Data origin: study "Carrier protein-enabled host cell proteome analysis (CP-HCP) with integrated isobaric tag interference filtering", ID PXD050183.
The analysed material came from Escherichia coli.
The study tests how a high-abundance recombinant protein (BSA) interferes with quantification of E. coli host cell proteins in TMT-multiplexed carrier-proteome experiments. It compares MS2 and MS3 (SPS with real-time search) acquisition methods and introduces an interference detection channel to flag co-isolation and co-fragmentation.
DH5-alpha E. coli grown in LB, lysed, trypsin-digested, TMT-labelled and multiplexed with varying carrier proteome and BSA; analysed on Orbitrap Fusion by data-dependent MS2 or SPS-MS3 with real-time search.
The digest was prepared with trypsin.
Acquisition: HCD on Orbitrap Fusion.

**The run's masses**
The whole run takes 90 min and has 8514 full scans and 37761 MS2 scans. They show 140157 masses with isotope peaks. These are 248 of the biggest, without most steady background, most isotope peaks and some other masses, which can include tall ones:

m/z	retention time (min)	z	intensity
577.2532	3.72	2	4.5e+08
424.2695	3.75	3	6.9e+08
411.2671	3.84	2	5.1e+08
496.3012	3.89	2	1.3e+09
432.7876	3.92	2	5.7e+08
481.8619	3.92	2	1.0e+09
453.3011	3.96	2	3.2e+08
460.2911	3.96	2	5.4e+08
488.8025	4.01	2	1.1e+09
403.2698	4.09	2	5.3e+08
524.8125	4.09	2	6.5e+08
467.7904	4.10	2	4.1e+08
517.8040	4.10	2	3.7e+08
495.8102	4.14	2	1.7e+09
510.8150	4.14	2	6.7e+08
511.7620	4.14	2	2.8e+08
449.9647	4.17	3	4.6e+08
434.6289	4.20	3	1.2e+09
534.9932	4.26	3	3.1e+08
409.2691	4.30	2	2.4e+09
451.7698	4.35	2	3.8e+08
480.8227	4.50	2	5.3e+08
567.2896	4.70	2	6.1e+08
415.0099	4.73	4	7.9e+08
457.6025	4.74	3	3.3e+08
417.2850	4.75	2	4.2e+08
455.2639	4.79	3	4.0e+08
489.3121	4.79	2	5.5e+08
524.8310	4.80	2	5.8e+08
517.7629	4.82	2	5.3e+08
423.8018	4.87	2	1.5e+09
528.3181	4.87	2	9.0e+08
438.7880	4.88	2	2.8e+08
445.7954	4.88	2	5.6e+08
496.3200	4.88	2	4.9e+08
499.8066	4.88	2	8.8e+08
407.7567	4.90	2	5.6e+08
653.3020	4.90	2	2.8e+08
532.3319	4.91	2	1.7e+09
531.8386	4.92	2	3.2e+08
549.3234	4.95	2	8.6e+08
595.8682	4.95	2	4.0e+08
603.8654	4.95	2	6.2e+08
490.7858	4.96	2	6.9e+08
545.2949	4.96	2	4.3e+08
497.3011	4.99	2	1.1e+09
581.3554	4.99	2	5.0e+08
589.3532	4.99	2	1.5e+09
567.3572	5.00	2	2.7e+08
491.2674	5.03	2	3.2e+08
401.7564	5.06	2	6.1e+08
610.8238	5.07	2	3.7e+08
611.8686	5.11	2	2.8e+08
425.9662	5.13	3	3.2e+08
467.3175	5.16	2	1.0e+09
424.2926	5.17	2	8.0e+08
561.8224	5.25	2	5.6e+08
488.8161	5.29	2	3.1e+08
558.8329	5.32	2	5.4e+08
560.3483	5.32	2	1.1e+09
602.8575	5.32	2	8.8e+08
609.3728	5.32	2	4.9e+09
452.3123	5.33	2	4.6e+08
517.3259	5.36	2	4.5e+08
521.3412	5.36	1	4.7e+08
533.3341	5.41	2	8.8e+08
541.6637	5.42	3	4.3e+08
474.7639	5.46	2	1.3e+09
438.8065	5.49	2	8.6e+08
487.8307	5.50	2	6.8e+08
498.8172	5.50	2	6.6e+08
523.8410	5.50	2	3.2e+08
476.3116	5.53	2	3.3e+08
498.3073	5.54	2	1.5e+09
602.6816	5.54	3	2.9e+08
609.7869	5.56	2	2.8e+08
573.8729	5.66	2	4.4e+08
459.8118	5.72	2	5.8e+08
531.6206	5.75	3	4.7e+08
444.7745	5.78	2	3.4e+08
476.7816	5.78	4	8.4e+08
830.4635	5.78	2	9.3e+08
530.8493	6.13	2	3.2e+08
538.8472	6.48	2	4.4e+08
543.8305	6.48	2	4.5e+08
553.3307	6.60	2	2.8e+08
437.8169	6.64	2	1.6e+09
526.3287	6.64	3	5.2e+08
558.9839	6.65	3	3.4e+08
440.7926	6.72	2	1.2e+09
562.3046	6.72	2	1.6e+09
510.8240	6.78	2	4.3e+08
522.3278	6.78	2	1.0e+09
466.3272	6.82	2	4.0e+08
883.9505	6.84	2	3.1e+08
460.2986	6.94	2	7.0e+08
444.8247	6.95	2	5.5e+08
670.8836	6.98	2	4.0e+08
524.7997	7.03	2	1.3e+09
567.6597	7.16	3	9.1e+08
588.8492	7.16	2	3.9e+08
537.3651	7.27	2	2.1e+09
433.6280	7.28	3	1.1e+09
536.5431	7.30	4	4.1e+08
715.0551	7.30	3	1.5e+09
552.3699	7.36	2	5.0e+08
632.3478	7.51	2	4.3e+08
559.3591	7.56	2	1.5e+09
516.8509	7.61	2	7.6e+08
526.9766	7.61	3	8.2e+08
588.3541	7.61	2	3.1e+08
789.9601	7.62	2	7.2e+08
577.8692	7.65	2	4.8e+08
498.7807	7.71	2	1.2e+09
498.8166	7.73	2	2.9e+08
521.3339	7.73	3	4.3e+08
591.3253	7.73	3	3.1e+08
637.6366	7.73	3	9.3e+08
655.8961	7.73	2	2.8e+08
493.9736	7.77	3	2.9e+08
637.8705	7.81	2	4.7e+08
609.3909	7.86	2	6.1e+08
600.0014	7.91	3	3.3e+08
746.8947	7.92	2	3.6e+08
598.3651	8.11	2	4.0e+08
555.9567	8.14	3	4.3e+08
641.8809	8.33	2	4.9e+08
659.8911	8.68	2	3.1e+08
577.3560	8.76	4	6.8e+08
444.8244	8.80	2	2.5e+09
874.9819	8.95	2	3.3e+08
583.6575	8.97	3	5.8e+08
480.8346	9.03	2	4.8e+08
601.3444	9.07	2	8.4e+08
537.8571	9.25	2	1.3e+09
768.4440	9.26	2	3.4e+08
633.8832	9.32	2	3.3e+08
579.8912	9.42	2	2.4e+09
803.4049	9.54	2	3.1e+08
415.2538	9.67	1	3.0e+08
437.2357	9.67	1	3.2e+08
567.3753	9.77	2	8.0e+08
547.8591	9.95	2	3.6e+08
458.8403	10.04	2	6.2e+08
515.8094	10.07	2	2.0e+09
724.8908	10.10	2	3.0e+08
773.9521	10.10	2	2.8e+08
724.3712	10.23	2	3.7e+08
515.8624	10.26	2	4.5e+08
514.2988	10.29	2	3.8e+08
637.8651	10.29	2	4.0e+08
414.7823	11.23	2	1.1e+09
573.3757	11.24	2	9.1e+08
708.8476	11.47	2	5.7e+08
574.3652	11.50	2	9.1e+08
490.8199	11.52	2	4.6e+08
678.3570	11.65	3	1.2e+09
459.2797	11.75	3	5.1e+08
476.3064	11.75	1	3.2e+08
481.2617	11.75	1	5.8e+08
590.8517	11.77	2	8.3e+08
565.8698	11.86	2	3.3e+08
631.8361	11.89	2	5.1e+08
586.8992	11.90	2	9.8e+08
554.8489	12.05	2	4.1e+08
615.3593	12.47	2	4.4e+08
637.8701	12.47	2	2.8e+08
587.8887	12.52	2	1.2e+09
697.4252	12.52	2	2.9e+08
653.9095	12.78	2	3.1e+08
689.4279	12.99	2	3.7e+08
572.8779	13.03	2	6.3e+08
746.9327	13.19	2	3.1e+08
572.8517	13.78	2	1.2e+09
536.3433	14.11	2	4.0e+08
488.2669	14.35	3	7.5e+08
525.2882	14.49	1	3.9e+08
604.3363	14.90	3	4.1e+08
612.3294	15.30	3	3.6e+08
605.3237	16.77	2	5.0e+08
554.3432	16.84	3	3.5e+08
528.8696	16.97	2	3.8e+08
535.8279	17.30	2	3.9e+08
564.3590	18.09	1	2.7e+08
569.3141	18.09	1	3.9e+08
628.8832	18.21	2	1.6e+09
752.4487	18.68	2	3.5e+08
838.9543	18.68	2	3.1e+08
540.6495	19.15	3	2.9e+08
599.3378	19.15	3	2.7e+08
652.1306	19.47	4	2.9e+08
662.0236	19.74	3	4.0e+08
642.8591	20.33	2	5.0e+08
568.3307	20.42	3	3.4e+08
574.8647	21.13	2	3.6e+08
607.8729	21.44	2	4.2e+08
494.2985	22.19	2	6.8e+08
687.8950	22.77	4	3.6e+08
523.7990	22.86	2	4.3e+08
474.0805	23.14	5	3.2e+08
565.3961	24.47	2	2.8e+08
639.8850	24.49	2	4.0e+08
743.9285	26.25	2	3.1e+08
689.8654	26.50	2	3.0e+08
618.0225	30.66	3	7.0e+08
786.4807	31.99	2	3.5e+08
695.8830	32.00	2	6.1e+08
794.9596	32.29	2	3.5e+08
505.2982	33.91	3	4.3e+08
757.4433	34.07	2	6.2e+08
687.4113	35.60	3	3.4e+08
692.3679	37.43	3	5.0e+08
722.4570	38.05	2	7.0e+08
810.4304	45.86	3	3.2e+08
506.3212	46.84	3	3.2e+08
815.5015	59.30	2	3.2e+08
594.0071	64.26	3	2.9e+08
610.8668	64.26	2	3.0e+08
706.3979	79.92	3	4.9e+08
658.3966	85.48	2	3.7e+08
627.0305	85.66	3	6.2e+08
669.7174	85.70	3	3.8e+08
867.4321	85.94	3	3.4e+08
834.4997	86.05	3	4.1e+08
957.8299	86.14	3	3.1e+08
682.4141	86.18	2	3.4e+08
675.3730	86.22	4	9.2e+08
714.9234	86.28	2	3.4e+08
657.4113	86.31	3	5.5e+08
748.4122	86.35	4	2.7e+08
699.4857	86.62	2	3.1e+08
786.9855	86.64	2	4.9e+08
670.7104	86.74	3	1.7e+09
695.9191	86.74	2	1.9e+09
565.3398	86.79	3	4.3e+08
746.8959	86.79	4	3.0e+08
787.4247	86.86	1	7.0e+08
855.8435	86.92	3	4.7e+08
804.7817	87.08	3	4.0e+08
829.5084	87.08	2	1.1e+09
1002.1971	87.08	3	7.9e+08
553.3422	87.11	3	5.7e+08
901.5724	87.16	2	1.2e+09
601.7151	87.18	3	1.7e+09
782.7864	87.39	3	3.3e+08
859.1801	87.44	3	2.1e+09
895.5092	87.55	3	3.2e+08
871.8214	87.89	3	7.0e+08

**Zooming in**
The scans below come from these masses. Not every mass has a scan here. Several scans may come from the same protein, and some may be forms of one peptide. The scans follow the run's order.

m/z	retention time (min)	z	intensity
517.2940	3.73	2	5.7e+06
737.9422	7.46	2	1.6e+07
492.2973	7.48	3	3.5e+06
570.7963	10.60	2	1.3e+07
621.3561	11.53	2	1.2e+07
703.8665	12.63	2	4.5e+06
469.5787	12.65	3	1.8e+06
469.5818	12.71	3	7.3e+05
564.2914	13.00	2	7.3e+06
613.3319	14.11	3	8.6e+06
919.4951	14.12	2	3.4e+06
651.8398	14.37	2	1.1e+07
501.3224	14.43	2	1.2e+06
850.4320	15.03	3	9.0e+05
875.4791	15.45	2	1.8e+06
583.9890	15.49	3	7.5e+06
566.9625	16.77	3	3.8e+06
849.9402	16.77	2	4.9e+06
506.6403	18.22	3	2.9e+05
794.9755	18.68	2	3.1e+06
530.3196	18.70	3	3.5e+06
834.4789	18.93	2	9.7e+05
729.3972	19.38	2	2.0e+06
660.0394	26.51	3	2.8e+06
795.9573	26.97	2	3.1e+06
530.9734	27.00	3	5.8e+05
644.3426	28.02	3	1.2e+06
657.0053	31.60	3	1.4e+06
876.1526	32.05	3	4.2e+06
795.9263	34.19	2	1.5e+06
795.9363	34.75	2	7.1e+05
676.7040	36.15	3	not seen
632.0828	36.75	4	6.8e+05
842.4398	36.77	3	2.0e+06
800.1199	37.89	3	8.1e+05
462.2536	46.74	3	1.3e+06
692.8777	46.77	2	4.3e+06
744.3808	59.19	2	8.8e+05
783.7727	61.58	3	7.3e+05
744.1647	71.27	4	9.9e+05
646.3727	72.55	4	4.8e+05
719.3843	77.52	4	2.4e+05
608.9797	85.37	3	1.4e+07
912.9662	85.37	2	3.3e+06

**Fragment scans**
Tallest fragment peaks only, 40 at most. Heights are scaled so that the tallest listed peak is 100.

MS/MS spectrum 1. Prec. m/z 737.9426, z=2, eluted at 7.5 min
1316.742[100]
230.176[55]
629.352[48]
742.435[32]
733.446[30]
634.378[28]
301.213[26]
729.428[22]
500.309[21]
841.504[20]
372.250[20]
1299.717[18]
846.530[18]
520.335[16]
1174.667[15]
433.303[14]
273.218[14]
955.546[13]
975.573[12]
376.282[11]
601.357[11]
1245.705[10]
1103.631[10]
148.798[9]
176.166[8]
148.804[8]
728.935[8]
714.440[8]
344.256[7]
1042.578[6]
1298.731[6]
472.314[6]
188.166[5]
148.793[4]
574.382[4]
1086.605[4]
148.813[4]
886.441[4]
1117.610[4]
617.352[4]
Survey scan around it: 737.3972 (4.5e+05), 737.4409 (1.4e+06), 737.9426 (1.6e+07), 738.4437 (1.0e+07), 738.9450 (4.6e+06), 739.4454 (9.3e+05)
Ions assigned: {"376.282": "y1", "433.303": "y2", "520.335": "y3", "634.378": "y4", "733.446": "y5", "846.530": "y6", "975.573": "y7", "1103.631": "y8", "1174.667": "y9", "301.213": "b1", "372.250": "b2", "500.309": "b3", "629.352": "b4", "742.435": "b5", "841.504": "b6", "955.546": "b7", "1042.578": "b8", "617.352": "y4-NH3", "1086.605": "y8-NH3", "273.218": "a1", "344.256": "a2", "472.314": "a3", "601.357": "a4", "714.440": "a5", "728.935": "parent-H2O++", "729.428": "parent-NH3++"}
Best hit: [TMT6plex]-AAQEIVNSGK[TMT6plex]
Match confidence: high, 99%

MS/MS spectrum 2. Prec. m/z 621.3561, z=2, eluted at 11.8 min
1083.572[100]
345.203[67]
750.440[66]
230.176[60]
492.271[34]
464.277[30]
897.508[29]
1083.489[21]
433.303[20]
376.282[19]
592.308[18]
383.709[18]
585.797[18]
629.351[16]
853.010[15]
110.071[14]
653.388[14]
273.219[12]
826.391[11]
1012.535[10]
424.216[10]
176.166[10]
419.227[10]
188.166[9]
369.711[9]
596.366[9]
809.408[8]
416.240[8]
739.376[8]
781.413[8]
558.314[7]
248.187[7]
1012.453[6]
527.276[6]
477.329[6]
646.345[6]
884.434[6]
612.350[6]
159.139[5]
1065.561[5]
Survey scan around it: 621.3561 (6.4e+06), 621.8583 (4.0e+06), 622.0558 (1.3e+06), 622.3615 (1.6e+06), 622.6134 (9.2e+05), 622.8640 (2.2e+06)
Ions assigned: {"376.282": "y1", "433.303": "y2", "596.366": "y3", "653.388": "y4", "750.440": "y5", "897.508": "y6", "345.203": "b1", "492.271": "b2", "646.345": "b4", "809.408": "b5", "464.277": "a2", "781.413": "a5", "612.350": "parent-H2O++"}
Best hit: [TMT6plex]-DFPGYGK[TMT6plex]
Match confidence: high, 99%

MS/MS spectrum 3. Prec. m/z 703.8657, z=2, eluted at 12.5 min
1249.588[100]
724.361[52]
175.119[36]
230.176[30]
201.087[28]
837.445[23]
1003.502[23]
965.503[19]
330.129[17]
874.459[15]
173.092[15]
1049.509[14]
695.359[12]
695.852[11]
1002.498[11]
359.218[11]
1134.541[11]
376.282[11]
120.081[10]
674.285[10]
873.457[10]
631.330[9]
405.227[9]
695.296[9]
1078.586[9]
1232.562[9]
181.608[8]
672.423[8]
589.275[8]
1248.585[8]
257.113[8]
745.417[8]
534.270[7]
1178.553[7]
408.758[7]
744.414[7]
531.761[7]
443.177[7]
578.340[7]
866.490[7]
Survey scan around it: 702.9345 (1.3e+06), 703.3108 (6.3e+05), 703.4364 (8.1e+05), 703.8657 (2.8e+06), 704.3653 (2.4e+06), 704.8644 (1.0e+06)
Ions assigned: {"175.119": "y1", "405.227": "y3", "534.270": "y4", "359.218": "b1", "631.330": "b4", "744.414": "b5", "873.457": "b6", "1002.498": "b7", "695.359": "parent-NH3++"}
Best hit: [TMT6plex]-ENASLEEMVR
Match confidence: high, 99%

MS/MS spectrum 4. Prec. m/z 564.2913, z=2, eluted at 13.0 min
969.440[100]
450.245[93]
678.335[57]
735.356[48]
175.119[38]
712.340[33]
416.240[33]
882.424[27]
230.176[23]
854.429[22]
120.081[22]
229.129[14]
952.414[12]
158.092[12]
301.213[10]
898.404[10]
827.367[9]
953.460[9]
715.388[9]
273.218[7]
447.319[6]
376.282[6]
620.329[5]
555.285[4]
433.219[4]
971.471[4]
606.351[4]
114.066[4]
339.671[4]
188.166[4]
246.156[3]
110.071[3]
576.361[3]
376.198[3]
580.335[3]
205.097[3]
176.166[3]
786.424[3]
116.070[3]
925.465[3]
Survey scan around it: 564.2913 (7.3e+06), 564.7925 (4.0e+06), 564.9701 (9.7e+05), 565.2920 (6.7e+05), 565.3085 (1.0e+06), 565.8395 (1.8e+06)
Ions assigned: {"175.119": "y1", "246.156": "y2", "450.245": "y4", "712.340": "y6", "827.367": "y7", "301.213": "b1", "416.240": "b2", "678.335": "b4", "735.356": "b5", "882.424": "b6", "953.460": "b7", "158.092": "y1-NH3", "229.129": "y2-NH3", "376.198": "y3-NH3", "433.219": "y4-NH3", "854.429": "a6", "925.465": "a7", "555.285": "parent-H2O++", "205.097": "internal-GF", "120.081": "F immonium"}
Best hit: [TMT6plex]-ADFDGFAR
Match confidence: high, 99%

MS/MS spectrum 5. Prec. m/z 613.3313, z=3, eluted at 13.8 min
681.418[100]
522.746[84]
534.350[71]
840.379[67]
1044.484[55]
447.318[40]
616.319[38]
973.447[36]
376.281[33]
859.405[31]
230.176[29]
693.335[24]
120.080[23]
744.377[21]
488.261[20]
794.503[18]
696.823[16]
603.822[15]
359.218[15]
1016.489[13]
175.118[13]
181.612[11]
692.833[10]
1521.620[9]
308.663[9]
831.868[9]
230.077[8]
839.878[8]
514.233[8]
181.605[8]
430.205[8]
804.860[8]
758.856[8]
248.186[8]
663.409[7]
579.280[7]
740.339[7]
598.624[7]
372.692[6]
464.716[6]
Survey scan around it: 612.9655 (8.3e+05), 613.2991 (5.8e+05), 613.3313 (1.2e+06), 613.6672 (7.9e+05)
Ions assigned: {"376.281": "y1", "447.318": "y2", "534.350": "y3", "681.418": "y4", "794.503": "y5", "359.218": "b1", "488.261": "b2", "616.319": "b3", "744.377": "b4", "859.405": "b5", "973.447": "b6", "1044.484": "b7", "663.409": "y4-H2O", "1016.489": "a7", "120.080": "F immonium"}
Best hit: [TMT6plex]-EEQQDNAIFSAK[TMT6plex]
Match confidence: high, 99%

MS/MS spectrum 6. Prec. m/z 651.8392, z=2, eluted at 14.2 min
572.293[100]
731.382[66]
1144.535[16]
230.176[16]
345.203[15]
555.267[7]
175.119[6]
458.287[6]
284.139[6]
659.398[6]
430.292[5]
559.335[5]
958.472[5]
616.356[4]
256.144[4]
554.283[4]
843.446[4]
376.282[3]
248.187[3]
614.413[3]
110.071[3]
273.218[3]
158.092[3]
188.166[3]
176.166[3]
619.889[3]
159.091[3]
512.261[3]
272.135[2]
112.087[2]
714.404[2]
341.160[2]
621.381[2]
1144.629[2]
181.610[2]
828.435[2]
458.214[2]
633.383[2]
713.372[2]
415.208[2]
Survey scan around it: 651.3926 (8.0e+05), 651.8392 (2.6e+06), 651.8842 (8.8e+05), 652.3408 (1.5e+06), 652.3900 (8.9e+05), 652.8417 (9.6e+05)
Ions assigned: {"175.119": "y1", "572.293": "y5", "958.472": "y9", "345.203": "b1", "458.287": "b2", "559.335": "b3", "616.356": "b4", "731.382": "b5", "828.435": "b6", "158.092": "y1-NH3", "272.135": "y3-NH3", "458.214": "y4-NH3", "555.267": "y5-NH3", "713.372": "b5-H2O", "430.292": "a2", "256.144": "internal-PW-CO", "284.139": "internal-PW", "341.160": "internal-PWG", "112.087": "R-NH3 immonium", "159.091": "W immonium"}
Best hit: [TMT6plex]-DLTGDPWGGR
Match confidence: high, 99%

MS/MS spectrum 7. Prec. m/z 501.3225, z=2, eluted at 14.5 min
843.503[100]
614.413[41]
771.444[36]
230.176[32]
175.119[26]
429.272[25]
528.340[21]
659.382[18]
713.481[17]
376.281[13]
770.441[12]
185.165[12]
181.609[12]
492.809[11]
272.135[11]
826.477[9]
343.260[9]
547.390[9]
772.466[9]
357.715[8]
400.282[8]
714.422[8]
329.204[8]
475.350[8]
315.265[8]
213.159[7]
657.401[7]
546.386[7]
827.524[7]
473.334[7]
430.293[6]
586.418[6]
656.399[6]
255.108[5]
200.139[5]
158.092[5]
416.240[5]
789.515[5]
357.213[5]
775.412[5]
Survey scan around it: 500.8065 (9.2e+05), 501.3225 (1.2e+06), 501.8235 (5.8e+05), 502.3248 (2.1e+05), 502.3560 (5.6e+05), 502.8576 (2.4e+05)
Ions assigned: {"175.119": "y1", "659.382": "y6", "343.260": "b1", "430.293": "b2", "614.413": "b4", "713.481": "b5", "827.524": "b6", "158.092": "y1-NH3", "272.135": "y2-NH3", "315.265": "a1", "473.334": "a3", "586.418": "a4", "492.809": "parent-NH3++"}
Best hit: [TMT6plex]-LSALVNR
Match confidence: fairly high, 95%

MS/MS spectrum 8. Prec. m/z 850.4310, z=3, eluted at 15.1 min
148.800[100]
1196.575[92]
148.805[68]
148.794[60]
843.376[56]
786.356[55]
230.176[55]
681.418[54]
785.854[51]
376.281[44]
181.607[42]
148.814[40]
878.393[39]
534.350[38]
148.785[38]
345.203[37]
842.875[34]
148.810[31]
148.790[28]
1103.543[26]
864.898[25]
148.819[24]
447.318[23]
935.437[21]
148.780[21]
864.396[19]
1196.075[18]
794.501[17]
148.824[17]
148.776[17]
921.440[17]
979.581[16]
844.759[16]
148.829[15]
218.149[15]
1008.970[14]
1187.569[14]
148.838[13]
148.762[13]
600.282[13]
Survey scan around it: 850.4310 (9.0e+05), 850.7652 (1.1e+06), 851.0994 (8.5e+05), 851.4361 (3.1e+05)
Against scan 5, the neutral mass is about 711.30 Da heavier. Shared peaks include scan 5's y1, y2, y3, y4 and y5.
Ions assigned: {"376.281": "y1", "447.318": "y2", "534.350": "y3", "681.418": "y4", "794.501": "y5", "979.581": "y7", "345.203": "b1", "600.282": "b8++", "785.854": "b11++", "842.875": "b12++", "878.393": "b13++", "844.759": "parent-NH3+++", "786.356": "b11++ isotope", "843.376": "b12++ isotope"}
Best hit: [TMT6plex]-DGYGYREEQQDNAIFSAK[TMT6plex]
Match confidence: high, 99%

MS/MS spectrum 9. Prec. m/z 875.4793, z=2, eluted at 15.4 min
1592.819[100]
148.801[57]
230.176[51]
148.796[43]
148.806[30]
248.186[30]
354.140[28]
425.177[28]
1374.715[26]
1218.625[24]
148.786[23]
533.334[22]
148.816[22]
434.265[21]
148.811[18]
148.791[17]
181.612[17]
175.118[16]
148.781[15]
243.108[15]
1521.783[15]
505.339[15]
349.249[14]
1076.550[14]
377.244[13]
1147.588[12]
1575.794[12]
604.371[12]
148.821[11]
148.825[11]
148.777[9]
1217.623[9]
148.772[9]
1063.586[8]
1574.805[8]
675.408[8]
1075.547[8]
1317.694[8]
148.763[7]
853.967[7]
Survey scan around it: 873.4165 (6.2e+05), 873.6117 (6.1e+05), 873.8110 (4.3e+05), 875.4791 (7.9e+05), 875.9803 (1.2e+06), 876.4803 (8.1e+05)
Ions assigned: {"175.118": "y1", "1075.547": "y11", "1217.623": "y13", "377.244": "b1", "434.265": "b2", "533.334": "b3", "604.371": "b4", "675.408": "b5", "349.249": "a1", "505.339": "a3"}
Best hit: [TMT6plex]-FGVAAGSAATLNQGTR
Match confidence: fairly high, 90%

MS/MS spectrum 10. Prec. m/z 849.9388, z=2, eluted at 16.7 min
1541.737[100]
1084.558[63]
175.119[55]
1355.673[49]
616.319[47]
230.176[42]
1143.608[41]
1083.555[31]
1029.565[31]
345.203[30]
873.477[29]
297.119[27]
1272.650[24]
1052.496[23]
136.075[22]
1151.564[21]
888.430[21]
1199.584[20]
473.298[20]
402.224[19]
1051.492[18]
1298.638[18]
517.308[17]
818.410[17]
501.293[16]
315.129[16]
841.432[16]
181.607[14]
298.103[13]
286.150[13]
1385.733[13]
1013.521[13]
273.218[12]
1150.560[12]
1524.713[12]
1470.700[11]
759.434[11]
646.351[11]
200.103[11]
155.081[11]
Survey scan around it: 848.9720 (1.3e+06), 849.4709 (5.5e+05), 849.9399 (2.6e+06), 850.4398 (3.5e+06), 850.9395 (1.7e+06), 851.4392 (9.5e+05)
Ions assigned: {"175.119": "y1", "1083.555": "y10", "345.203": "b1", "402.224": "b2", "501.293": "b3", "616.319": "b4", "888.430": "b8", "1051.492": "b9", "1150.560": "b10", "286.150": "y2-NH3", "473.298": "a3", "841.432": "parent-NH3++", "136.075": "Y immonium", "1052.496": "b9 isotope"}
Best hit: [TMT6plex]-DGVDAGGSYVFVQR
Match confidence: high, 99%

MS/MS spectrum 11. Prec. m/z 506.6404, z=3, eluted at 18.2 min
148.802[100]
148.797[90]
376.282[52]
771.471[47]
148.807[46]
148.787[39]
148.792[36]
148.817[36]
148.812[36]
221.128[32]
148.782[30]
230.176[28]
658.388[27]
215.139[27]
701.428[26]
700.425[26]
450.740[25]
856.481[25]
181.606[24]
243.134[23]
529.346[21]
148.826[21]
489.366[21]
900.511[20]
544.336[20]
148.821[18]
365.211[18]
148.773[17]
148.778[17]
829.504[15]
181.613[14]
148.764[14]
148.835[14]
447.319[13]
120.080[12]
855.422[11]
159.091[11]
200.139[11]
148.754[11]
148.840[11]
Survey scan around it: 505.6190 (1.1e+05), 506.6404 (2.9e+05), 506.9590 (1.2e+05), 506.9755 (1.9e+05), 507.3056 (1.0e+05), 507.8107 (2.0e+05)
Ions assigned: {"376.282": "y1", "489.366": "y2", "544.336": "b4", "700.425": "b6", "771.471": "b7", "900.511": "b8"}
Best hit: [TMT6plex]-LSGGVGAEELK[TMT6plex]
Match confidence: high, 99%

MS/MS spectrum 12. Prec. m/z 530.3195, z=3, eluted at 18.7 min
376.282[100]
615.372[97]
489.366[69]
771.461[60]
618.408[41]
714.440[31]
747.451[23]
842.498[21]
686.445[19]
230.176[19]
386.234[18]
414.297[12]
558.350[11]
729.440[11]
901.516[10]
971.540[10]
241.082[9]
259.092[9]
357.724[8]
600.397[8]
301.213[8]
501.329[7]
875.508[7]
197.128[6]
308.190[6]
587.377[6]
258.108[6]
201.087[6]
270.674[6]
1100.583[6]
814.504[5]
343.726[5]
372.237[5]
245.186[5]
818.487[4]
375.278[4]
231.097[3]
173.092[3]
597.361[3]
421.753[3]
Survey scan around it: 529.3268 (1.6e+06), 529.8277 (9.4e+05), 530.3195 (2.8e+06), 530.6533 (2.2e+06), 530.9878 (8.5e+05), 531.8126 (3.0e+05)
Compared with scan 11, this peptide measures about 71.04 Da heavier. The peaks in common include scan 11's y1 and y2. Shifted by that mass: that scan's b4 to 615.372 (b5 here), b6 to 771.461 (b7 here), b7 to 842.498 (b8 here), b8 to 971.540 (b9 here).
Ions assigned: {"376.282": "y1", "489.366": "y2", "245.186": "y2++", "618.408": "y3", "747.451": "y4", "818.487": "y5", "875.508": "y6", "301.213": "b1", "414.297": "b2", "501.329": "b3", "558.350": "b4", "615.372": "b5", "714.440": "b6", "771.461": "b7", "842.498": "b8", "971.540": "b9", "1100.583": "b10", "600.397": "y3-H2O", "729.440": "y4-H2O", "597.361": "b5-H2O", "587.377": "a5", "686.445": "a6", "814.504": "a8", "173.092": "internal-AE-CO", "201.087": "internal-AE"}
Best hit: [TMT6plex]-ALSGGVGAEELK[TMT6plex]
Match confidence: high, 99%

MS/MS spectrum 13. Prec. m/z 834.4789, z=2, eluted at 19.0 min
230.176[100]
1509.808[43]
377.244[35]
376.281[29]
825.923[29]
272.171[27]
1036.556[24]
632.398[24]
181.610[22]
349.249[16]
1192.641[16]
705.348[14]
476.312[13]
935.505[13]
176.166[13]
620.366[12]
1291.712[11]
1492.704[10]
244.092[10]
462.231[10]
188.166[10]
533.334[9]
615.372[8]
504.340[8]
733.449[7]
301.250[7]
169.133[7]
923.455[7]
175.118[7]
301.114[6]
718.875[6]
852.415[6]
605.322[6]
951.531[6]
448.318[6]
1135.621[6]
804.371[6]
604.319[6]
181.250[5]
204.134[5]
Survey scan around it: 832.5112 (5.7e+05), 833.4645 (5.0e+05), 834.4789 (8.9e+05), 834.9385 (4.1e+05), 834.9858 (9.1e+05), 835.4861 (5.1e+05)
Ions assigned: {"376.281": "y1", "504.340": "y2", "632.398": "y3", "935.505": "y6", "1135.621": "y8", "1192.641": "y9", "1291.712": "y10", "377.244": "b1", "476.312": "b2", "533.334": "b3", "620.366": "b4", "733.449": "b5", "1036.556": "b8", "615.372": "y3-NH3", "349.249": "a1", "448.318": "a2"}
Best hit: [TMT6plex]-FVGSLTSDQQK[TMT6plex]
Match confidence: high, 99%

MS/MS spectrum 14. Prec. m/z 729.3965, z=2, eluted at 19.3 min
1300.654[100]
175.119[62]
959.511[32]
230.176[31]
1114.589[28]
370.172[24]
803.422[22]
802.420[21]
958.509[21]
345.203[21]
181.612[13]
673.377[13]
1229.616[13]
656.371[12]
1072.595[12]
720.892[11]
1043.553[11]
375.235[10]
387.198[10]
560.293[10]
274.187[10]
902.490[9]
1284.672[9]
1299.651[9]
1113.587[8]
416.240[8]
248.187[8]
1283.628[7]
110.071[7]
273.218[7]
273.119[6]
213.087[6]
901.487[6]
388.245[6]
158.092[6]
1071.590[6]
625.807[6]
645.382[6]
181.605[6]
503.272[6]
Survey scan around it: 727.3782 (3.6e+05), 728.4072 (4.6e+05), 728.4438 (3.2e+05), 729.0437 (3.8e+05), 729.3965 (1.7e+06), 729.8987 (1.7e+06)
Ions assigned: {"175.119": "y1", "387.198": "y3", "656.371": "y6", "1113.587": "y11", "345.203": "b1", "416.240": "b2", "503.272": "b3", "560.293": "b4", "673.377": "b5", "802.420": "b6", "901.487": "b7", "958.509": "b8", "1071.590": "b9", "158.092": "y1-NH3", "273.119": "y2-NH3", "370.172": "y3-NH3", "388.245": "a2", "645.382": "a5", "720.892": "parent-NH3++", "213.087": "internal-PD"}
Best hit: [TMT6plex]-DASGLEVGLPDR
Match confidence: high, 99%

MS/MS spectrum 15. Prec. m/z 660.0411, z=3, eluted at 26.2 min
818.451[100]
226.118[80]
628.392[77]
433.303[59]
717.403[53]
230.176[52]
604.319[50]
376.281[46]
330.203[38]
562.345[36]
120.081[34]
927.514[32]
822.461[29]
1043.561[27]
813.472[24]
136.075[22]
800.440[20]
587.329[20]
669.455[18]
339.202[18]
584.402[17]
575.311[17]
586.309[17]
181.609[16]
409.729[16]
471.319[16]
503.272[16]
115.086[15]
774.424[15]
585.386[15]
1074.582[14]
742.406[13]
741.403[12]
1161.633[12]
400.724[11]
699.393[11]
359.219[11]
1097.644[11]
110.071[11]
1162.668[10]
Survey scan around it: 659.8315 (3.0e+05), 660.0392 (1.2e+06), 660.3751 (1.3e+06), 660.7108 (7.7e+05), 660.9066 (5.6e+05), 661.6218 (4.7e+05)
Ions assigned: {"376.281": "y1", "433.303": "y2", "562.345": "y3", "330.203": "y4++", "822.461": "y5", "503.272": "b3", "604.319": "b4", "717.403": "b5", "818.451": "b6", "1043.561": "b8", "586.309": "b4-H2O", "699.393": "b5-H2O", "800.440": "b6-H2O", "136.075": "Y immonium"}
Best hit: [TMT6plex]-DSATITPQIYPEGK[TMT6plex]
Match confidence: high, 99%

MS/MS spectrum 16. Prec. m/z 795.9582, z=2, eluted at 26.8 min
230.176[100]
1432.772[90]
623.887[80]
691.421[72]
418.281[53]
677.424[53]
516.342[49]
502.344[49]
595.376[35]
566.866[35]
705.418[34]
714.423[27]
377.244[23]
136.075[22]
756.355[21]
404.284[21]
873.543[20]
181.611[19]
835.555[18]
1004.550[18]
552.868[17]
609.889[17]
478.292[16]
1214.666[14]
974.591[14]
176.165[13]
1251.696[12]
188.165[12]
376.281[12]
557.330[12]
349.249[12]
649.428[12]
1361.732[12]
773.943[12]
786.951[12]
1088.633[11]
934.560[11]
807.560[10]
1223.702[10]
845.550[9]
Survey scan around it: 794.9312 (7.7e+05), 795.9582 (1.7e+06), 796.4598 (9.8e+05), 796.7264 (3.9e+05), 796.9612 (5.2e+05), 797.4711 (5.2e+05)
Ions assigned: {"756.355": "y7", "1214.666": "y9", "377.244": "b1", "478.292": "b2", "835.555": "b3", "516.342": "b5++", "566.866": "b6++", "595.376": "b7++", "623.887": "b8++", "705.418": "b9++", "349.249": "a1", "807.560": "a3", "786.951": "parent-H2O++", "136.075": "Y immonium"}
Best hit: [TMT6plex]-FTK[TMT6plex]PVTGGYY
Match confidence: high, 99%

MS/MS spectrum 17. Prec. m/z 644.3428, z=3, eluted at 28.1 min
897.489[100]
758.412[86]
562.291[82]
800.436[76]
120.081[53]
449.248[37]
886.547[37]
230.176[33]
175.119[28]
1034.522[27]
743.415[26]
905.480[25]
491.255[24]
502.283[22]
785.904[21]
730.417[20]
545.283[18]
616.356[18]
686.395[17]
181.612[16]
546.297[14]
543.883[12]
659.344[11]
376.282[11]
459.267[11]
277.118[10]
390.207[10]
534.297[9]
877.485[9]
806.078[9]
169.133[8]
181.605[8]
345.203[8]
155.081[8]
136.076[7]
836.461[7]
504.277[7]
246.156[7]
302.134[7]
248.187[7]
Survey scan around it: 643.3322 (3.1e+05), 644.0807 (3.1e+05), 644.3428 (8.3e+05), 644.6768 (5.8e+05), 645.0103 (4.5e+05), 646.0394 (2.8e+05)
Ions assigned: {"175.119": "y1", "246.156": "y2", "459.267": "y4", "686.395": "y7", "743.415": "y8", "800.436": "y9", "897.489": "y10", "449.248": "y10++", "390.207": "b1", "491.255": "b2", "562.291": "b3", "659.344": "b4", "758.412": "b5", "905.480": "b6", "1034.522": "b7", "534.297": "a3", "730.417": "a5", "877.485": "a6", "155.081": "internal-PG", "277.118": "internal-FE", "120.081": "F immonium"}
Best hit: [TMT6plex]-C[Carbamidomethyl]TAPVFEPGGGGINVAR
Match confidence: high, 99%

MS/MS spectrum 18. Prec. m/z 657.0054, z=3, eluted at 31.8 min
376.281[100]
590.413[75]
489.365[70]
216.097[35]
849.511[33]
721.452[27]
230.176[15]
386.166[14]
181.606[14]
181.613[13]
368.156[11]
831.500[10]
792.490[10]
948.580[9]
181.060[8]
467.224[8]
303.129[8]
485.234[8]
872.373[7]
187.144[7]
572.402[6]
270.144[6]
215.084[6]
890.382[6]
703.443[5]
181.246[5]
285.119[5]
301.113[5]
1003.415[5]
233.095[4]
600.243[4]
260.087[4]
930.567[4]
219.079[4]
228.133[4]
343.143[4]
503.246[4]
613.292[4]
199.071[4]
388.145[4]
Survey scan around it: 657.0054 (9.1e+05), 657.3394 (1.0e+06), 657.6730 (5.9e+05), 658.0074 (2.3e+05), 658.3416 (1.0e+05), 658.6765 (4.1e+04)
Ions assigned: {"376.281": "y1", "489.365": "y2", "590.413": "y3", "721.452": "y4", "792.490": "y5", "849.511": "y6", "948.580": "y7", "216.097": "b2", "303.129": "b3", "503.246": "b5", "890.382": "b10", "572.402": "y3-H2O", "703.443": "y4-H2O", "831.500": "y6-H2O", "930.567": "y7-H2O", "199.071": "b2-NH3", "285.119": "b3-H2O", "386.166": "b4-H2O", "485.234": "b5-H2O", "613.292": "b7-H2O", "872.373": "b10-H2O", "1003.415": "b11-H2O", "215.084": "internal-MT-H2O", "219.079": "internal-SM", "228.133": "internal-VGA", "233.095": "internal-MT", "260.087": "internal-GDS", "301.113": "internal-GAGD"}
Best hit: SQSTVGAGDSMVGAMTLK[TMT6plex]
Match confidence: high, 99%

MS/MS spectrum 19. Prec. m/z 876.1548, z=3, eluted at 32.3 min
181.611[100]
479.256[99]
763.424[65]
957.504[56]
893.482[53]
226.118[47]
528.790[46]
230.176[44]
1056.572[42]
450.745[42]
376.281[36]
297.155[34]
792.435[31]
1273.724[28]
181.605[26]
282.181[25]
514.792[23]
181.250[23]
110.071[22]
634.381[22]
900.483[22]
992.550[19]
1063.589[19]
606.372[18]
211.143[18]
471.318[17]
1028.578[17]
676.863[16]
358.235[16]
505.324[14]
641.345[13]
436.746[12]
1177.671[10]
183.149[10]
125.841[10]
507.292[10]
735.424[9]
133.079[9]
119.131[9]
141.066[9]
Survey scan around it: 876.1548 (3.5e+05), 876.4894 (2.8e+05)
Ions assigned: none
Best hit: no peptide assigned

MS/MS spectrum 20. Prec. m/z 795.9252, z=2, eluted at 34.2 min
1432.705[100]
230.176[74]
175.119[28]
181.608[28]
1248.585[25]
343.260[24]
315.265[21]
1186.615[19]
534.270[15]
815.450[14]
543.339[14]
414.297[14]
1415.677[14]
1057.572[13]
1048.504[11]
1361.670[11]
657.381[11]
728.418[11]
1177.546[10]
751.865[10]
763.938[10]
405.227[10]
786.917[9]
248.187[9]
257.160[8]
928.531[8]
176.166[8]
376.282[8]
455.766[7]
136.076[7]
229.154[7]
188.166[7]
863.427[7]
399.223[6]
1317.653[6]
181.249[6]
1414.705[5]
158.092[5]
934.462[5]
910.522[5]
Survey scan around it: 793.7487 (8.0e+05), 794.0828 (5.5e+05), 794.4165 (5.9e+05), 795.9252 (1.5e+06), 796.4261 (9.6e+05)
Against scan 3, the neutral mass is about 184.12 Da heavier. Recurring here: that scan's y1, y3 and y4. Moved by the same mass: that scan's b1 to 543.339 (b3 here), b4 to 815.450 (b6 here), b5 to 928.531 (b7 here), b6 to 1057.572 (b8 here), b7 to 1186.615 (b9 here).
Ions assigned: {"175.119": "y1", "405.227": "y3", "534.270": "y4", "863.427": "y7", "934.462": "y8", "1048.504": "y9", "1177.546": "y10", "1248.585": "y11", "343.260": "b1", "414.297": "b2", "543.339": "b3", "657.381": "b4", "728.418": "b5", "815.450": "b6", "928.531": "b7", "1057.572": "b8", "1186.615": "b9", "1317.653": "b10", "158.092": "y1-NH3", "257.160": "y2-NH3", "910.522": "b7-H2O", "315.265": "a1", "786.917": "parent-H2O++"}
Best hit: [TMT6plex]-LAENASLEEMVR
Match confidence: high, 99%

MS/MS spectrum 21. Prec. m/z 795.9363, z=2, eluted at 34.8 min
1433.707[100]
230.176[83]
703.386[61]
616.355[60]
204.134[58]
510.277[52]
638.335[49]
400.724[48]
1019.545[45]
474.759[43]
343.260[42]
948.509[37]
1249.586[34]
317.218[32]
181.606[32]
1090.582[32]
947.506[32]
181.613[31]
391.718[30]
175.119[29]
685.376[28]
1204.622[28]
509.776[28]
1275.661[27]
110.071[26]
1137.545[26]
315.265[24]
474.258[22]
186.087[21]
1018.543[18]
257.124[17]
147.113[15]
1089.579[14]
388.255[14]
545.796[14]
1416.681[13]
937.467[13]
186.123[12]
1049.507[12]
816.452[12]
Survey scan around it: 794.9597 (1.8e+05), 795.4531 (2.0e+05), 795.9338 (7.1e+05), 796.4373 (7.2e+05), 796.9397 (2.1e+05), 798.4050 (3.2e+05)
Ions assigned: {"175.119": "y1", "343.260": "b1", "315.265": "a1"}
Best hit: [TMT6plex]-LAENASLEEMVR
Match confidence: low, 60%
Also possible: [TMT6plex]-IITMSNELGNNR (very low, 15%)

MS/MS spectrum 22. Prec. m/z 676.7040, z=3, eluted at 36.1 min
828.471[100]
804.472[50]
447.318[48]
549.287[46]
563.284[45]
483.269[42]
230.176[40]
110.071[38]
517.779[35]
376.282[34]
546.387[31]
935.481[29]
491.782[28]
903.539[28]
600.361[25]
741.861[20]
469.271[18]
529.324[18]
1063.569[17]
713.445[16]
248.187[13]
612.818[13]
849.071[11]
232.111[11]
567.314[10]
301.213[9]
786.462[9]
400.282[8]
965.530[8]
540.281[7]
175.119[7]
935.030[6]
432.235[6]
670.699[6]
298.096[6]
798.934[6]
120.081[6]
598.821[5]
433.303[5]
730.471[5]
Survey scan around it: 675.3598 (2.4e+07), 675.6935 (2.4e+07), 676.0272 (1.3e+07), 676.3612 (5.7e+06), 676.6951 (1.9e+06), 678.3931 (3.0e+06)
Ions assigned: {"376.282": "y1", "447.318": "y2", "546.387": "y3", "804.472": "y5", "903.539": "y6", "1063.569": "y7", "301.213": "b1", "400.282": "b2", "529.324": "b3", "600.361": "b4", "713.445": "b5", "828.471": "b6", "965.530": "b7", "483.269": "b7++", "563.284": "b8++", "612.818": "b9++", "741.861": "b11++", "786.462": "y5-H2O", "670.699": "parent-H2O+++", "298.096": "internal-HC[Carbamidomethyl]", "110.071": "H immonium"}
Best hit: [TMT6plex]-AVEALDHC[Carbamidomethyl]VEEVAK[TMT6plex]
Match confidence: high, 99%

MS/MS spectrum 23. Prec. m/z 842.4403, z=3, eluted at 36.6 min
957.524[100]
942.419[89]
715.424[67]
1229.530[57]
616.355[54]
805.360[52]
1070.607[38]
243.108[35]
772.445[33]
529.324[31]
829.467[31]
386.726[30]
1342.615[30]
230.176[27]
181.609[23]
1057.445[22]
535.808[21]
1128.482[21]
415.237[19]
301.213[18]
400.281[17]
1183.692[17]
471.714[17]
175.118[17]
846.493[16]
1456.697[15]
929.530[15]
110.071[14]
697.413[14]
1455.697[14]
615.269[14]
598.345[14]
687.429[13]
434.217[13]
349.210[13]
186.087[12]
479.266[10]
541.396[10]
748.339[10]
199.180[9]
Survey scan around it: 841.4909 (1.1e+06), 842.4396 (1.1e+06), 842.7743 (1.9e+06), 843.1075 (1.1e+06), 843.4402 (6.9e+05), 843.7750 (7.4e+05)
Ions assigned: {"175.118": "y1", "434.217": "y3", "748.339": "y6", "805.360": "y7", "942.419": "y8", "471.714": "y8++", "1057.445": "y9", "1128.482": "y10", "1229.530": "y11", "615.269": "y11++", "1342.615": "y12", "1455.697": "y13", "400.281": "b2", "529.324": "b3", "616.355": "b4", "715.424": "b5", "772.445": "b6", "829.467": "b7", "957.524": "b8", "1070.607": "b9", "1183.692": "b10", "598.345": "b4-H2O", "697.413": "b5-H2O", "929.530": "a8", "186.087": "internal-GQ", "243.108": "internal-GGQ", "110.071": "H immonium", "1456.697": "y13 isotope"}
Best hit: [TMT6plex]-AVESVGGQLLITADHGNAEQMR
Match confidence: high, 99%

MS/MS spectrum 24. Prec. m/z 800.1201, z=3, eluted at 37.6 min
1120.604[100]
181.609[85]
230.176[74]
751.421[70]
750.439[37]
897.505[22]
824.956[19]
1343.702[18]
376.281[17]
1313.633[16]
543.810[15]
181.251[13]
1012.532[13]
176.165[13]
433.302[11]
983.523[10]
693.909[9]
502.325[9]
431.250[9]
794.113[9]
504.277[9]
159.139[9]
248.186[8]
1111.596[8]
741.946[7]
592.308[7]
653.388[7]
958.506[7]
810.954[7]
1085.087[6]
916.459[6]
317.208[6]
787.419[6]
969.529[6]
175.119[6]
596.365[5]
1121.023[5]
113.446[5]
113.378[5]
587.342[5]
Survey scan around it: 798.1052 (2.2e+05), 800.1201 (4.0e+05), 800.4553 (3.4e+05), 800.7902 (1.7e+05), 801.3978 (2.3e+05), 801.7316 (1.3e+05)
Relative to scan 2, this peptide measures about 1156.64 Da heavier. The peaks in common include scan 2's y1, y2, y3, y4, y5 and y6.
Ions assigned: {"376.281": "y1", "433.302": "y2", "596.365": "y3", "653.388": "y4", "750.439": "y5", "897.505": "y6", "1012.532": "y7", "741.946": "y9++", "317.208": "b1", "431.250": "b3", "587.342": "b5", "787.419": "b7", "916.459": "b8", "693.909": "b10++", "751.421": "b11++", "824.956": "b12++", "983.523": "b15++", "794.113": "parent-H2O+++"}
Best hit: [TMT6plex]-SGGVGAEELK[TMT6plex]DFPGYGK[TMT6plex]
Match confidence: high, 99%

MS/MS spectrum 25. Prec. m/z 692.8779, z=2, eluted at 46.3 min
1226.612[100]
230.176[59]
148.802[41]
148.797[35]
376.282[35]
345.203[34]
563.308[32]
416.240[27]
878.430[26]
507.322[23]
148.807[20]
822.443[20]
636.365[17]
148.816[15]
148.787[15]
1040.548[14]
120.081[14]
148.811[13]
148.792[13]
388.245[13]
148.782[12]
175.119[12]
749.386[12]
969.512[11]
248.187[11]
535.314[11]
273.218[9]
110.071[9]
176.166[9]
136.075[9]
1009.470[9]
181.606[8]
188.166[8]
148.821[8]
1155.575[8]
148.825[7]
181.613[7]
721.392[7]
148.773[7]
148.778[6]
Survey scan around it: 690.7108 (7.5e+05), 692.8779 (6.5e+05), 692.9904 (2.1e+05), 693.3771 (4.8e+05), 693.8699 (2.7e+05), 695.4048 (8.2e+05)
Ions assigned: {"376.282": "y1", "507.322": "y2", "636.365": "y3", "822.443": "y4", "969.512": "y5", "1040.548": "y6", "345.203": "b1", "416.240": "b2", "563.308": "b3", "749.386": "b4", "878.430": "b5", "1009.470": "b6", "388.245": "a2", "535.314": "a3", "721.392": "a4", "120.081": "F immonium"}
Best hit: [TMT6plex]-DAFWEMK[TMT6plex]
Match confidence: high, 99%

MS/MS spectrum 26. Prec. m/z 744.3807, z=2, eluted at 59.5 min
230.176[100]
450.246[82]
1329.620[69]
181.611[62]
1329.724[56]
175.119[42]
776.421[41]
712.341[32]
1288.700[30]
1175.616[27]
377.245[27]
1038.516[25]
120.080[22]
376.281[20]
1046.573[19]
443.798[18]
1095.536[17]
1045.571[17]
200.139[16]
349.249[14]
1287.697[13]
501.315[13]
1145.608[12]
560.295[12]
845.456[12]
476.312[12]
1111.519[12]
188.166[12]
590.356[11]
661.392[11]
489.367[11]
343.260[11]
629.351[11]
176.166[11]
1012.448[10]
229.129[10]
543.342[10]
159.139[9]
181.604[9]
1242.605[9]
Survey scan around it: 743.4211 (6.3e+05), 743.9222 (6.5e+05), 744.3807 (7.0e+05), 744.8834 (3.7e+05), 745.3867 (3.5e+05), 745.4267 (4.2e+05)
Compared with scan 4, the neutral mass is about 360.18 Da heavier. The peaks in common include scan 4's y1, y4 and y6. Shifted by that mass: scan 4's b1 to 661.392 (b4 here), b2 to 776.421 (b5 here), b4 to 1038.516 (b7 here), b5 to 1095.536 (b8 here), b6 to 1242.605 (b9 here).
Ions assigned: {"175.119": "y1", "450.246": "y4", "712.341": "y6", "1012.448": "y9", "1111.519": "y10", "377.245": "b1", "476.312": "b2", "590.356": "b3", "661.392": "b4", "776.421": "b5", "1038.516": "b7", "1095.536": "b8", "1242.605": "b9", "229.129": "y2-NH3", "349.249": "a1", "120.080": "F immonium"}
Best hit: [TMT6plex]-FVNADFDGFAR
Match confidence: high, 99%

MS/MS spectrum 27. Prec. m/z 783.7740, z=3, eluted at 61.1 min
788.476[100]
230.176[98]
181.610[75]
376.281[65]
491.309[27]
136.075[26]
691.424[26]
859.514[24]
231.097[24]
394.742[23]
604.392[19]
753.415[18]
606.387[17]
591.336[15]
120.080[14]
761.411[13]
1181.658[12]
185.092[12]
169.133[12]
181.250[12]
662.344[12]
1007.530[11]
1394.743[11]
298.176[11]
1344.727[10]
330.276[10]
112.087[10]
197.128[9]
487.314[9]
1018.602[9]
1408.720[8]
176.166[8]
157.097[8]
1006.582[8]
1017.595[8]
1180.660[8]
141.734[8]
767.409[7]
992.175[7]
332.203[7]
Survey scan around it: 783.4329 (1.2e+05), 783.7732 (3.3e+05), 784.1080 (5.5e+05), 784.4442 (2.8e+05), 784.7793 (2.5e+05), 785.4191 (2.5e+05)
Ions assigned: {"376.281": "y1", "491.309": "y2", "604.392": "y3", "691.424": "y4", "788.476": "y5", "394.742": "y5++", "859.514": "y6", "1006.582": "y7", "606.387": "b3", "1017.595": "b8", "1180.660": "b9", "157.097": "internal-PS-CO", "169.133": "internal-PV-CO", "185.092": "internal-PS", "197.128": "internal-PV", "298.176": "internal-PVT", "120.080": "F immonium", "136.075": "Y immonium", "1018.602": "b8 isotope"}
Best hit: FTK[TMT6plex]PVTGGYYFAPSLDK[TMT6plex]
Match confidence: high, 99%

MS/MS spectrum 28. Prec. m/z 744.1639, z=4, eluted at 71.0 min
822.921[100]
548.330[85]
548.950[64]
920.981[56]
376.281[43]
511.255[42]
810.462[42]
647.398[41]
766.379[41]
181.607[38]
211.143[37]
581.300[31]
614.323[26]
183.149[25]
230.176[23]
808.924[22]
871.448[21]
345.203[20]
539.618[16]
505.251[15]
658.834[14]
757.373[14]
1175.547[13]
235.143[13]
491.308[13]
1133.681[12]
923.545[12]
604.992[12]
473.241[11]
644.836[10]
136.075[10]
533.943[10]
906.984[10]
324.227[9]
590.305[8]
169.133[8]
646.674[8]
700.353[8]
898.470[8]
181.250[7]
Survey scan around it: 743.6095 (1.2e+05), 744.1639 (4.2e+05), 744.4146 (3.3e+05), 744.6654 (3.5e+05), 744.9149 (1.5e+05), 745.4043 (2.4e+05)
Ions assigned: {"376.281": "y1", "491.308": "y2", "548.330": "y3", "647.398": "y4", "810.462": "y5", "923.545": "y6", "1133.681": "y8", "590.305": "b10++", "658.834": "b11++", "473.241": "b12+++", "766.379": "b13++", "511.255": "b13+++", "822.921": "b14++", "548.950": "b14+++", "871.448": "b15++", "581.300": "b15+++", "920.981": "b16++", "646.674": "b17+++", "700.353": "b12-H2O++", "757.373": "b13-H2O++", "183.149": "internal-LP-CO", "211.143": "internal-LP", "324.227": "internal-PLI", "136.075": "Y immonium"}
Best hit: [TMT6plex]-DPATGQAHTAHTNLPVPLIYVGDK[TMT6plex]
Match confidence: high, 99%

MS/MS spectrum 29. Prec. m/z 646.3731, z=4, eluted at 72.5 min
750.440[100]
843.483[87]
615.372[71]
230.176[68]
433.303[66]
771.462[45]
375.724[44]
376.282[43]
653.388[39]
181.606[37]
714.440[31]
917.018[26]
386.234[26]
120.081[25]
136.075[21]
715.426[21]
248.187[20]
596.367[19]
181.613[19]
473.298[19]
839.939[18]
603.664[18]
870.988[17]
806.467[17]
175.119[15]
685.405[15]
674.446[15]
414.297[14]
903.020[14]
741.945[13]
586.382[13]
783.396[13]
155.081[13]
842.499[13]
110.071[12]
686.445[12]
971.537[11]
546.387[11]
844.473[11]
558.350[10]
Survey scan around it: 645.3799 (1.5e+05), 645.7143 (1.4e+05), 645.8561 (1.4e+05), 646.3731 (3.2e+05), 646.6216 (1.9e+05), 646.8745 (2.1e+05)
Relative to scan 24, the neutral mass is about 184.12 Da heavier. Shared peaks include that scan's y1, y2, y3, y4, y5 and y9++. Shifted by that mass, divided by the ion's charge: scan 24's b3 to 615.372 (b5 here), b5 to 771.462 (b7 here), b7 to 971.537 (b9 here), b11++ to 843.483 (b13++ here), b12++ to 917.018 (b14++ here).
Ions assigned: {"376.282": "y1", "433.303": "y2", "596.367": "y3", "653.388": "y4", "750.440": "y5", "375.724": "y5++", "685.405": "y8++", "741.945": "y9++", "806.467": "y10++", "870.988": "y11++", "414.297": "b2", "558.350": "b4", "615.372": "b5", "714.440": "b6", "771.462": "b7", "842.499": "b8", "971.537": "b9", "843.483": "b13++", "917.018": "b14++", "686.445": "a6", "155.081": "internal-PG", "473.298": "internal-K[TMT6plex]D", "586.382": "internal-LK[TMT6plex]D", "715.426": "internal-ELK[TMT6plex]D", "120.081": "F immonium", "136.075": "Y immonium"}
Best hit: [TMT6plex]-ALSGGVGAEELK[TMT6plex]DFPGYGK[TMT6plex]
Match confidence: high, 99%

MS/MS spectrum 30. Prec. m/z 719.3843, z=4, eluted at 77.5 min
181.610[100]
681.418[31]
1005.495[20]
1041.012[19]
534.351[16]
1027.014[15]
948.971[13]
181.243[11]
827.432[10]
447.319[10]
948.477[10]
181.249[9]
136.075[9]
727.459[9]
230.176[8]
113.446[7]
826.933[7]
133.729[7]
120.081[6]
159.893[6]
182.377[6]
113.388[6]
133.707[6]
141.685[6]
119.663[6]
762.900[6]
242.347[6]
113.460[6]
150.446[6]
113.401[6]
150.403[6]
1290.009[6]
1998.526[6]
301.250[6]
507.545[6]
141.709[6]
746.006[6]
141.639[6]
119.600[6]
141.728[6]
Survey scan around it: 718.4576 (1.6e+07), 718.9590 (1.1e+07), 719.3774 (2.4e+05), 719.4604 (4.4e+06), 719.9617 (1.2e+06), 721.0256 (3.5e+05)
Against scan 8, this peptide measures about 325.24 Da heavier. The peaks in common include scan 8's y2, y3 and y4. Moved by the same mass, divided by the ion's charge: that scan's b8++ to 762.900 (b11++ here), b11++ to 948.477 (b14++ here), b12++ to 1005.495 (b15++ here), b13++ to 1041.012 (b16++ here).
Ions assigned: {"447.319": "y2", "534.351": "y3", "681.418": "y4", "727.459": "b5", "762.900": "b11++", "826.933": "b12++", "948.477": "b14++", "1005.495": "b15++", "1041.012": "b16++", "301.250": "a1", "120.081": "F immonium", "136.075": "Y immonium", "827.432": "b12++ isotope", "948.971": "b14++ isotope"}
Best hit: [TMT6plex]-VILDGYGYREEQQDNAIFSAK[TMT6plex]
Match confidence: fairly high, 90%

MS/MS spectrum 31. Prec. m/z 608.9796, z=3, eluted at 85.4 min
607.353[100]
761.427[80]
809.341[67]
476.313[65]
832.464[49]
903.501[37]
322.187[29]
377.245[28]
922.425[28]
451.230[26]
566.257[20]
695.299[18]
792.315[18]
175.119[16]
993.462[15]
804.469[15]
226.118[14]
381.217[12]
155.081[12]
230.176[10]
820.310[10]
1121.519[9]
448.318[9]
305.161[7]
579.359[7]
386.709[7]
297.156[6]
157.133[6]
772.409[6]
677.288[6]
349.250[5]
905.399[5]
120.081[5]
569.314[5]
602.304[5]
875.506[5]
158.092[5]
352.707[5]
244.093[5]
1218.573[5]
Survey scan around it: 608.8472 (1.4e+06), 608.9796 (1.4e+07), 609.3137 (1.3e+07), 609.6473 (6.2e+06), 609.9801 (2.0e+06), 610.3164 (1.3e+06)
Ions assigned: {"175.119": "y1", "322.187": "y2", "451.230": "y3", "226.118": "y3++", "566.257": "y4", "695.299": "y5", "809.341": "y6", "922.425": "y7", "993.462": "y8", "1121.519": "y10", "1218.573": "y11", "607.353": "b3", "761.427": "b5", "832.464": "b6", "903.501": "b7", "158.092": "y1-NH3", "305.161": "y2-NH3", "677.288": "y5-H2O", "792.315": "y6-NH3", "905.399": "y7-NH3", "875.506": "a7", "155.081": "internal-PG", "244.093": "internal-NE", "297.156": "internal-PGAA", "120.081": "F immonium"}
Best hit: [TMT6plex]-FVMPGAALNEDEFR
Match confidence: high, 99%

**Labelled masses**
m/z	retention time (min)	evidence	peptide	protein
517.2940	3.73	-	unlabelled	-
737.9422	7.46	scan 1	[TMT6plex]-AAQEIVNSGK[TMT6plex]	pfkB
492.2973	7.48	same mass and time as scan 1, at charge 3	[TMT6plex]-AAQEIVNSGK[TMT6plex]	pfkB
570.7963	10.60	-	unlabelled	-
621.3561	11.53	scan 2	[TMT6plex]-DFPGYGK[TMT6plex]	yfeX
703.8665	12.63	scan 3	[TMT6plex]-ENASLEEMVR	pfkB
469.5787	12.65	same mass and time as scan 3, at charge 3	[TMT6plex]-ENASLEEMVR	pfkB
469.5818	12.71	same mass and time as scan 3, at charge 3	[TMT6plex]-ENASLEEMVR	pfkB
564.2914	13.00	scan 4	[TMT6plex]-ADFDGFAR	gpmI
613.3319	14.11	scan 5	[TMT6plex]-EEQQDNAIFSAK[TMT6plex]	gpmI
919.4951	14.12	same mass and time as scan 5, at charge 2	[TMT6plex]-EEQQDNAIFSAK[TMT6plex]	gpmI
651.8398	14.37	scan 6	[TMT6plex]-DLTGDPWGGR	cyoB
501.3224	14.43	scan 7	[TMT6plex]-LSALVNR	pfkB
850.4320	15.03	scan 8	[TMT6plex]-DGYGYREEQQDNAIFSAK[TMT6plex]	gpmI
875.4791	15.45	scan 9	[TMT6plex]-FGVAAGSAATLNQGTR	pfkB
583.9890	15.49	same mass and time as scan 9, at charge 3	[TMT6plex]-FGVAAGSAATLNQGTR	pfkB
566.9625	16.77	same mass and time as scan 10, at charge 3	[TMT6plex]-DGVDAGGSYVFVQR	yfeX
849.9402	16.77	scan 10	[TMT6plex]-DGVDAGGSYVFVQR	yfeX
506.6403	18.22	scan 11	[TMT6plex]-LSGGVGAEELK[TMT6plex]	yfeX
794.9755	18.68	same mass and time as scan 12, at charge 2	[TMT6plex]-ALSGGVGAEELK[TMT6plex]	yfeX
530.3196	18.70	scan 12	[TMT6plex]-ALSGGVGAEELK[TMT6plex]	yfeX
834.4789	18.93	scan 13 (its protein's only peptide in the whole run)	[TMT6plex]-FVGSLTSDQQK[TMT6plex]	evgA (rests on one peptide)
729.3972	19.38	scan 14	[TMT6plex]-DASGLEVGLPDR	gpmI
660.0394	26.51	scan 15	[TMT6plex]-DSATITPQIYPEGK[TMT6plex]	pfkB
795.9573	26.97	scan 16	[TMT6plex]-FTK[TMT6plex]PVTGGYY	yfeX
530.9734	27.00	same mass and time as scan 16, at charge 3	[TMT6plex]-FTK[TMT6plex]PVTGGYY	yfeX
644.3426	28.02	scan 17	[TMT6plex]-C[Carbamidomethyl]TAPVFEPGGGGINVAR	pfkB
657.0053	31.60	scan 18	SQSTVGAGDSMVGAMTLK[TMT6plex]	pfkB
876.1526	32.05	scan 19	unlabelled	-
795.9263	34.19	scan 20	[TMT6plex]-LAENASLEEMVR	pfkB
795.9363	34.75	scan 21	[TMT6plex]-LAENASLEEMVR (uncertain)	pfkB, if the peptide is right
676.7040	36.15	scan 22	[TMT6plex]-AVEALDHC[Carbamidomethyl]VEEVAK[TMT6plex]	gpmI
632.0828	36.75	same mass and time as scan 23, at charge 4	[TMT6plex]-AVESVGGQLLITADHGNAEQMR	gpmI
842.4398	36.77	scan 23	[TMT6plex]-AVESVGGQLLITADHGNAEQMR	gpmI
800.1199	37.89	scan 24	[TMT6plex]-SGGVGAEELK[TMT6plex]DFPGYGK[TMT6plex]	yfeX
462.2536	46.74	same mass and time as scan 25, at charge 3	[TMT6plex]-DAFWEMK[TMT6plex]	cyoB
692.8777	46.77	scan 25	[TMT6plex]-DAFWEMK[TMT6plex]	cyoB
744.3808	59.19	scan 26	[TMT6plex]-FVNADFDGFAR	gpmI
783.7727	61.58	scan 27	FTK[TMT6plex]PVTGGYYFAPSLDK[TMT6plex]	yfeX
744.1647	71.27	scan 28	[TMT6plex]-DPATGQAHTAHTNLPVPLIYVGDK[TMT6plex]	gpmI
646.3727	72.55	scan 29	[TMT6plex]-ALSGGVGAEELK[TMT6plex]DFPGYGK[TMT6plex]	yfeX
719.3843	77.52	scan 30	[TMT6plex]-VILDGYGYREEQQDNAIFSAK[TMT6plex]	gpmI
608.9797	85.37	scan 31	[TMT6plex]-FVMPGAALNEDEFR	pfkB
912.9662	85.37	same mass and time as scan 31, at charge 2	[TMT6plex]-FVMPGAALNEDEFR	pfkB

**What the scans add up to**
- Scans 1, 3, 7, 9, 15, 17, 18, 20 and 31: 9 peptides of ATP-dependent 6-phosphofructokinase isozyme 2 (pfkB, P06999). These scans cover residues 14-27, 30-46, 106-119, 191-197, 208-217 and 248-293 of its 309 residues. Scan 21 may belong here too.
- Scans 2, 10, 11, 12, 16, 24, 27 and 29: 8 peptides of Dye-decolorizing peroxidase YfeX (yfeX, Q8XBI9). These scans cover residues 66-84, 162-175 and 279-295 of its 299 residues.
- Scans 4, 5, 8, 14, 22, 23, 26, 28 and 30: 9 peptides of 2,3-bisphosphoglycerate-independent phosphoglycerate mutase (gpmI, Q8XDE9). These scans cover residues 11-31, 48-59, 274-284 and 417-476 of its 514 residues.
- Scans 6 and 25: 2 peptides of Cytochrome bo(3) ubiquinol oxidase subunit 1 (cyoB, P0ABJ0). These scans cover residues 528-537 and 562-568 of its 663 residues.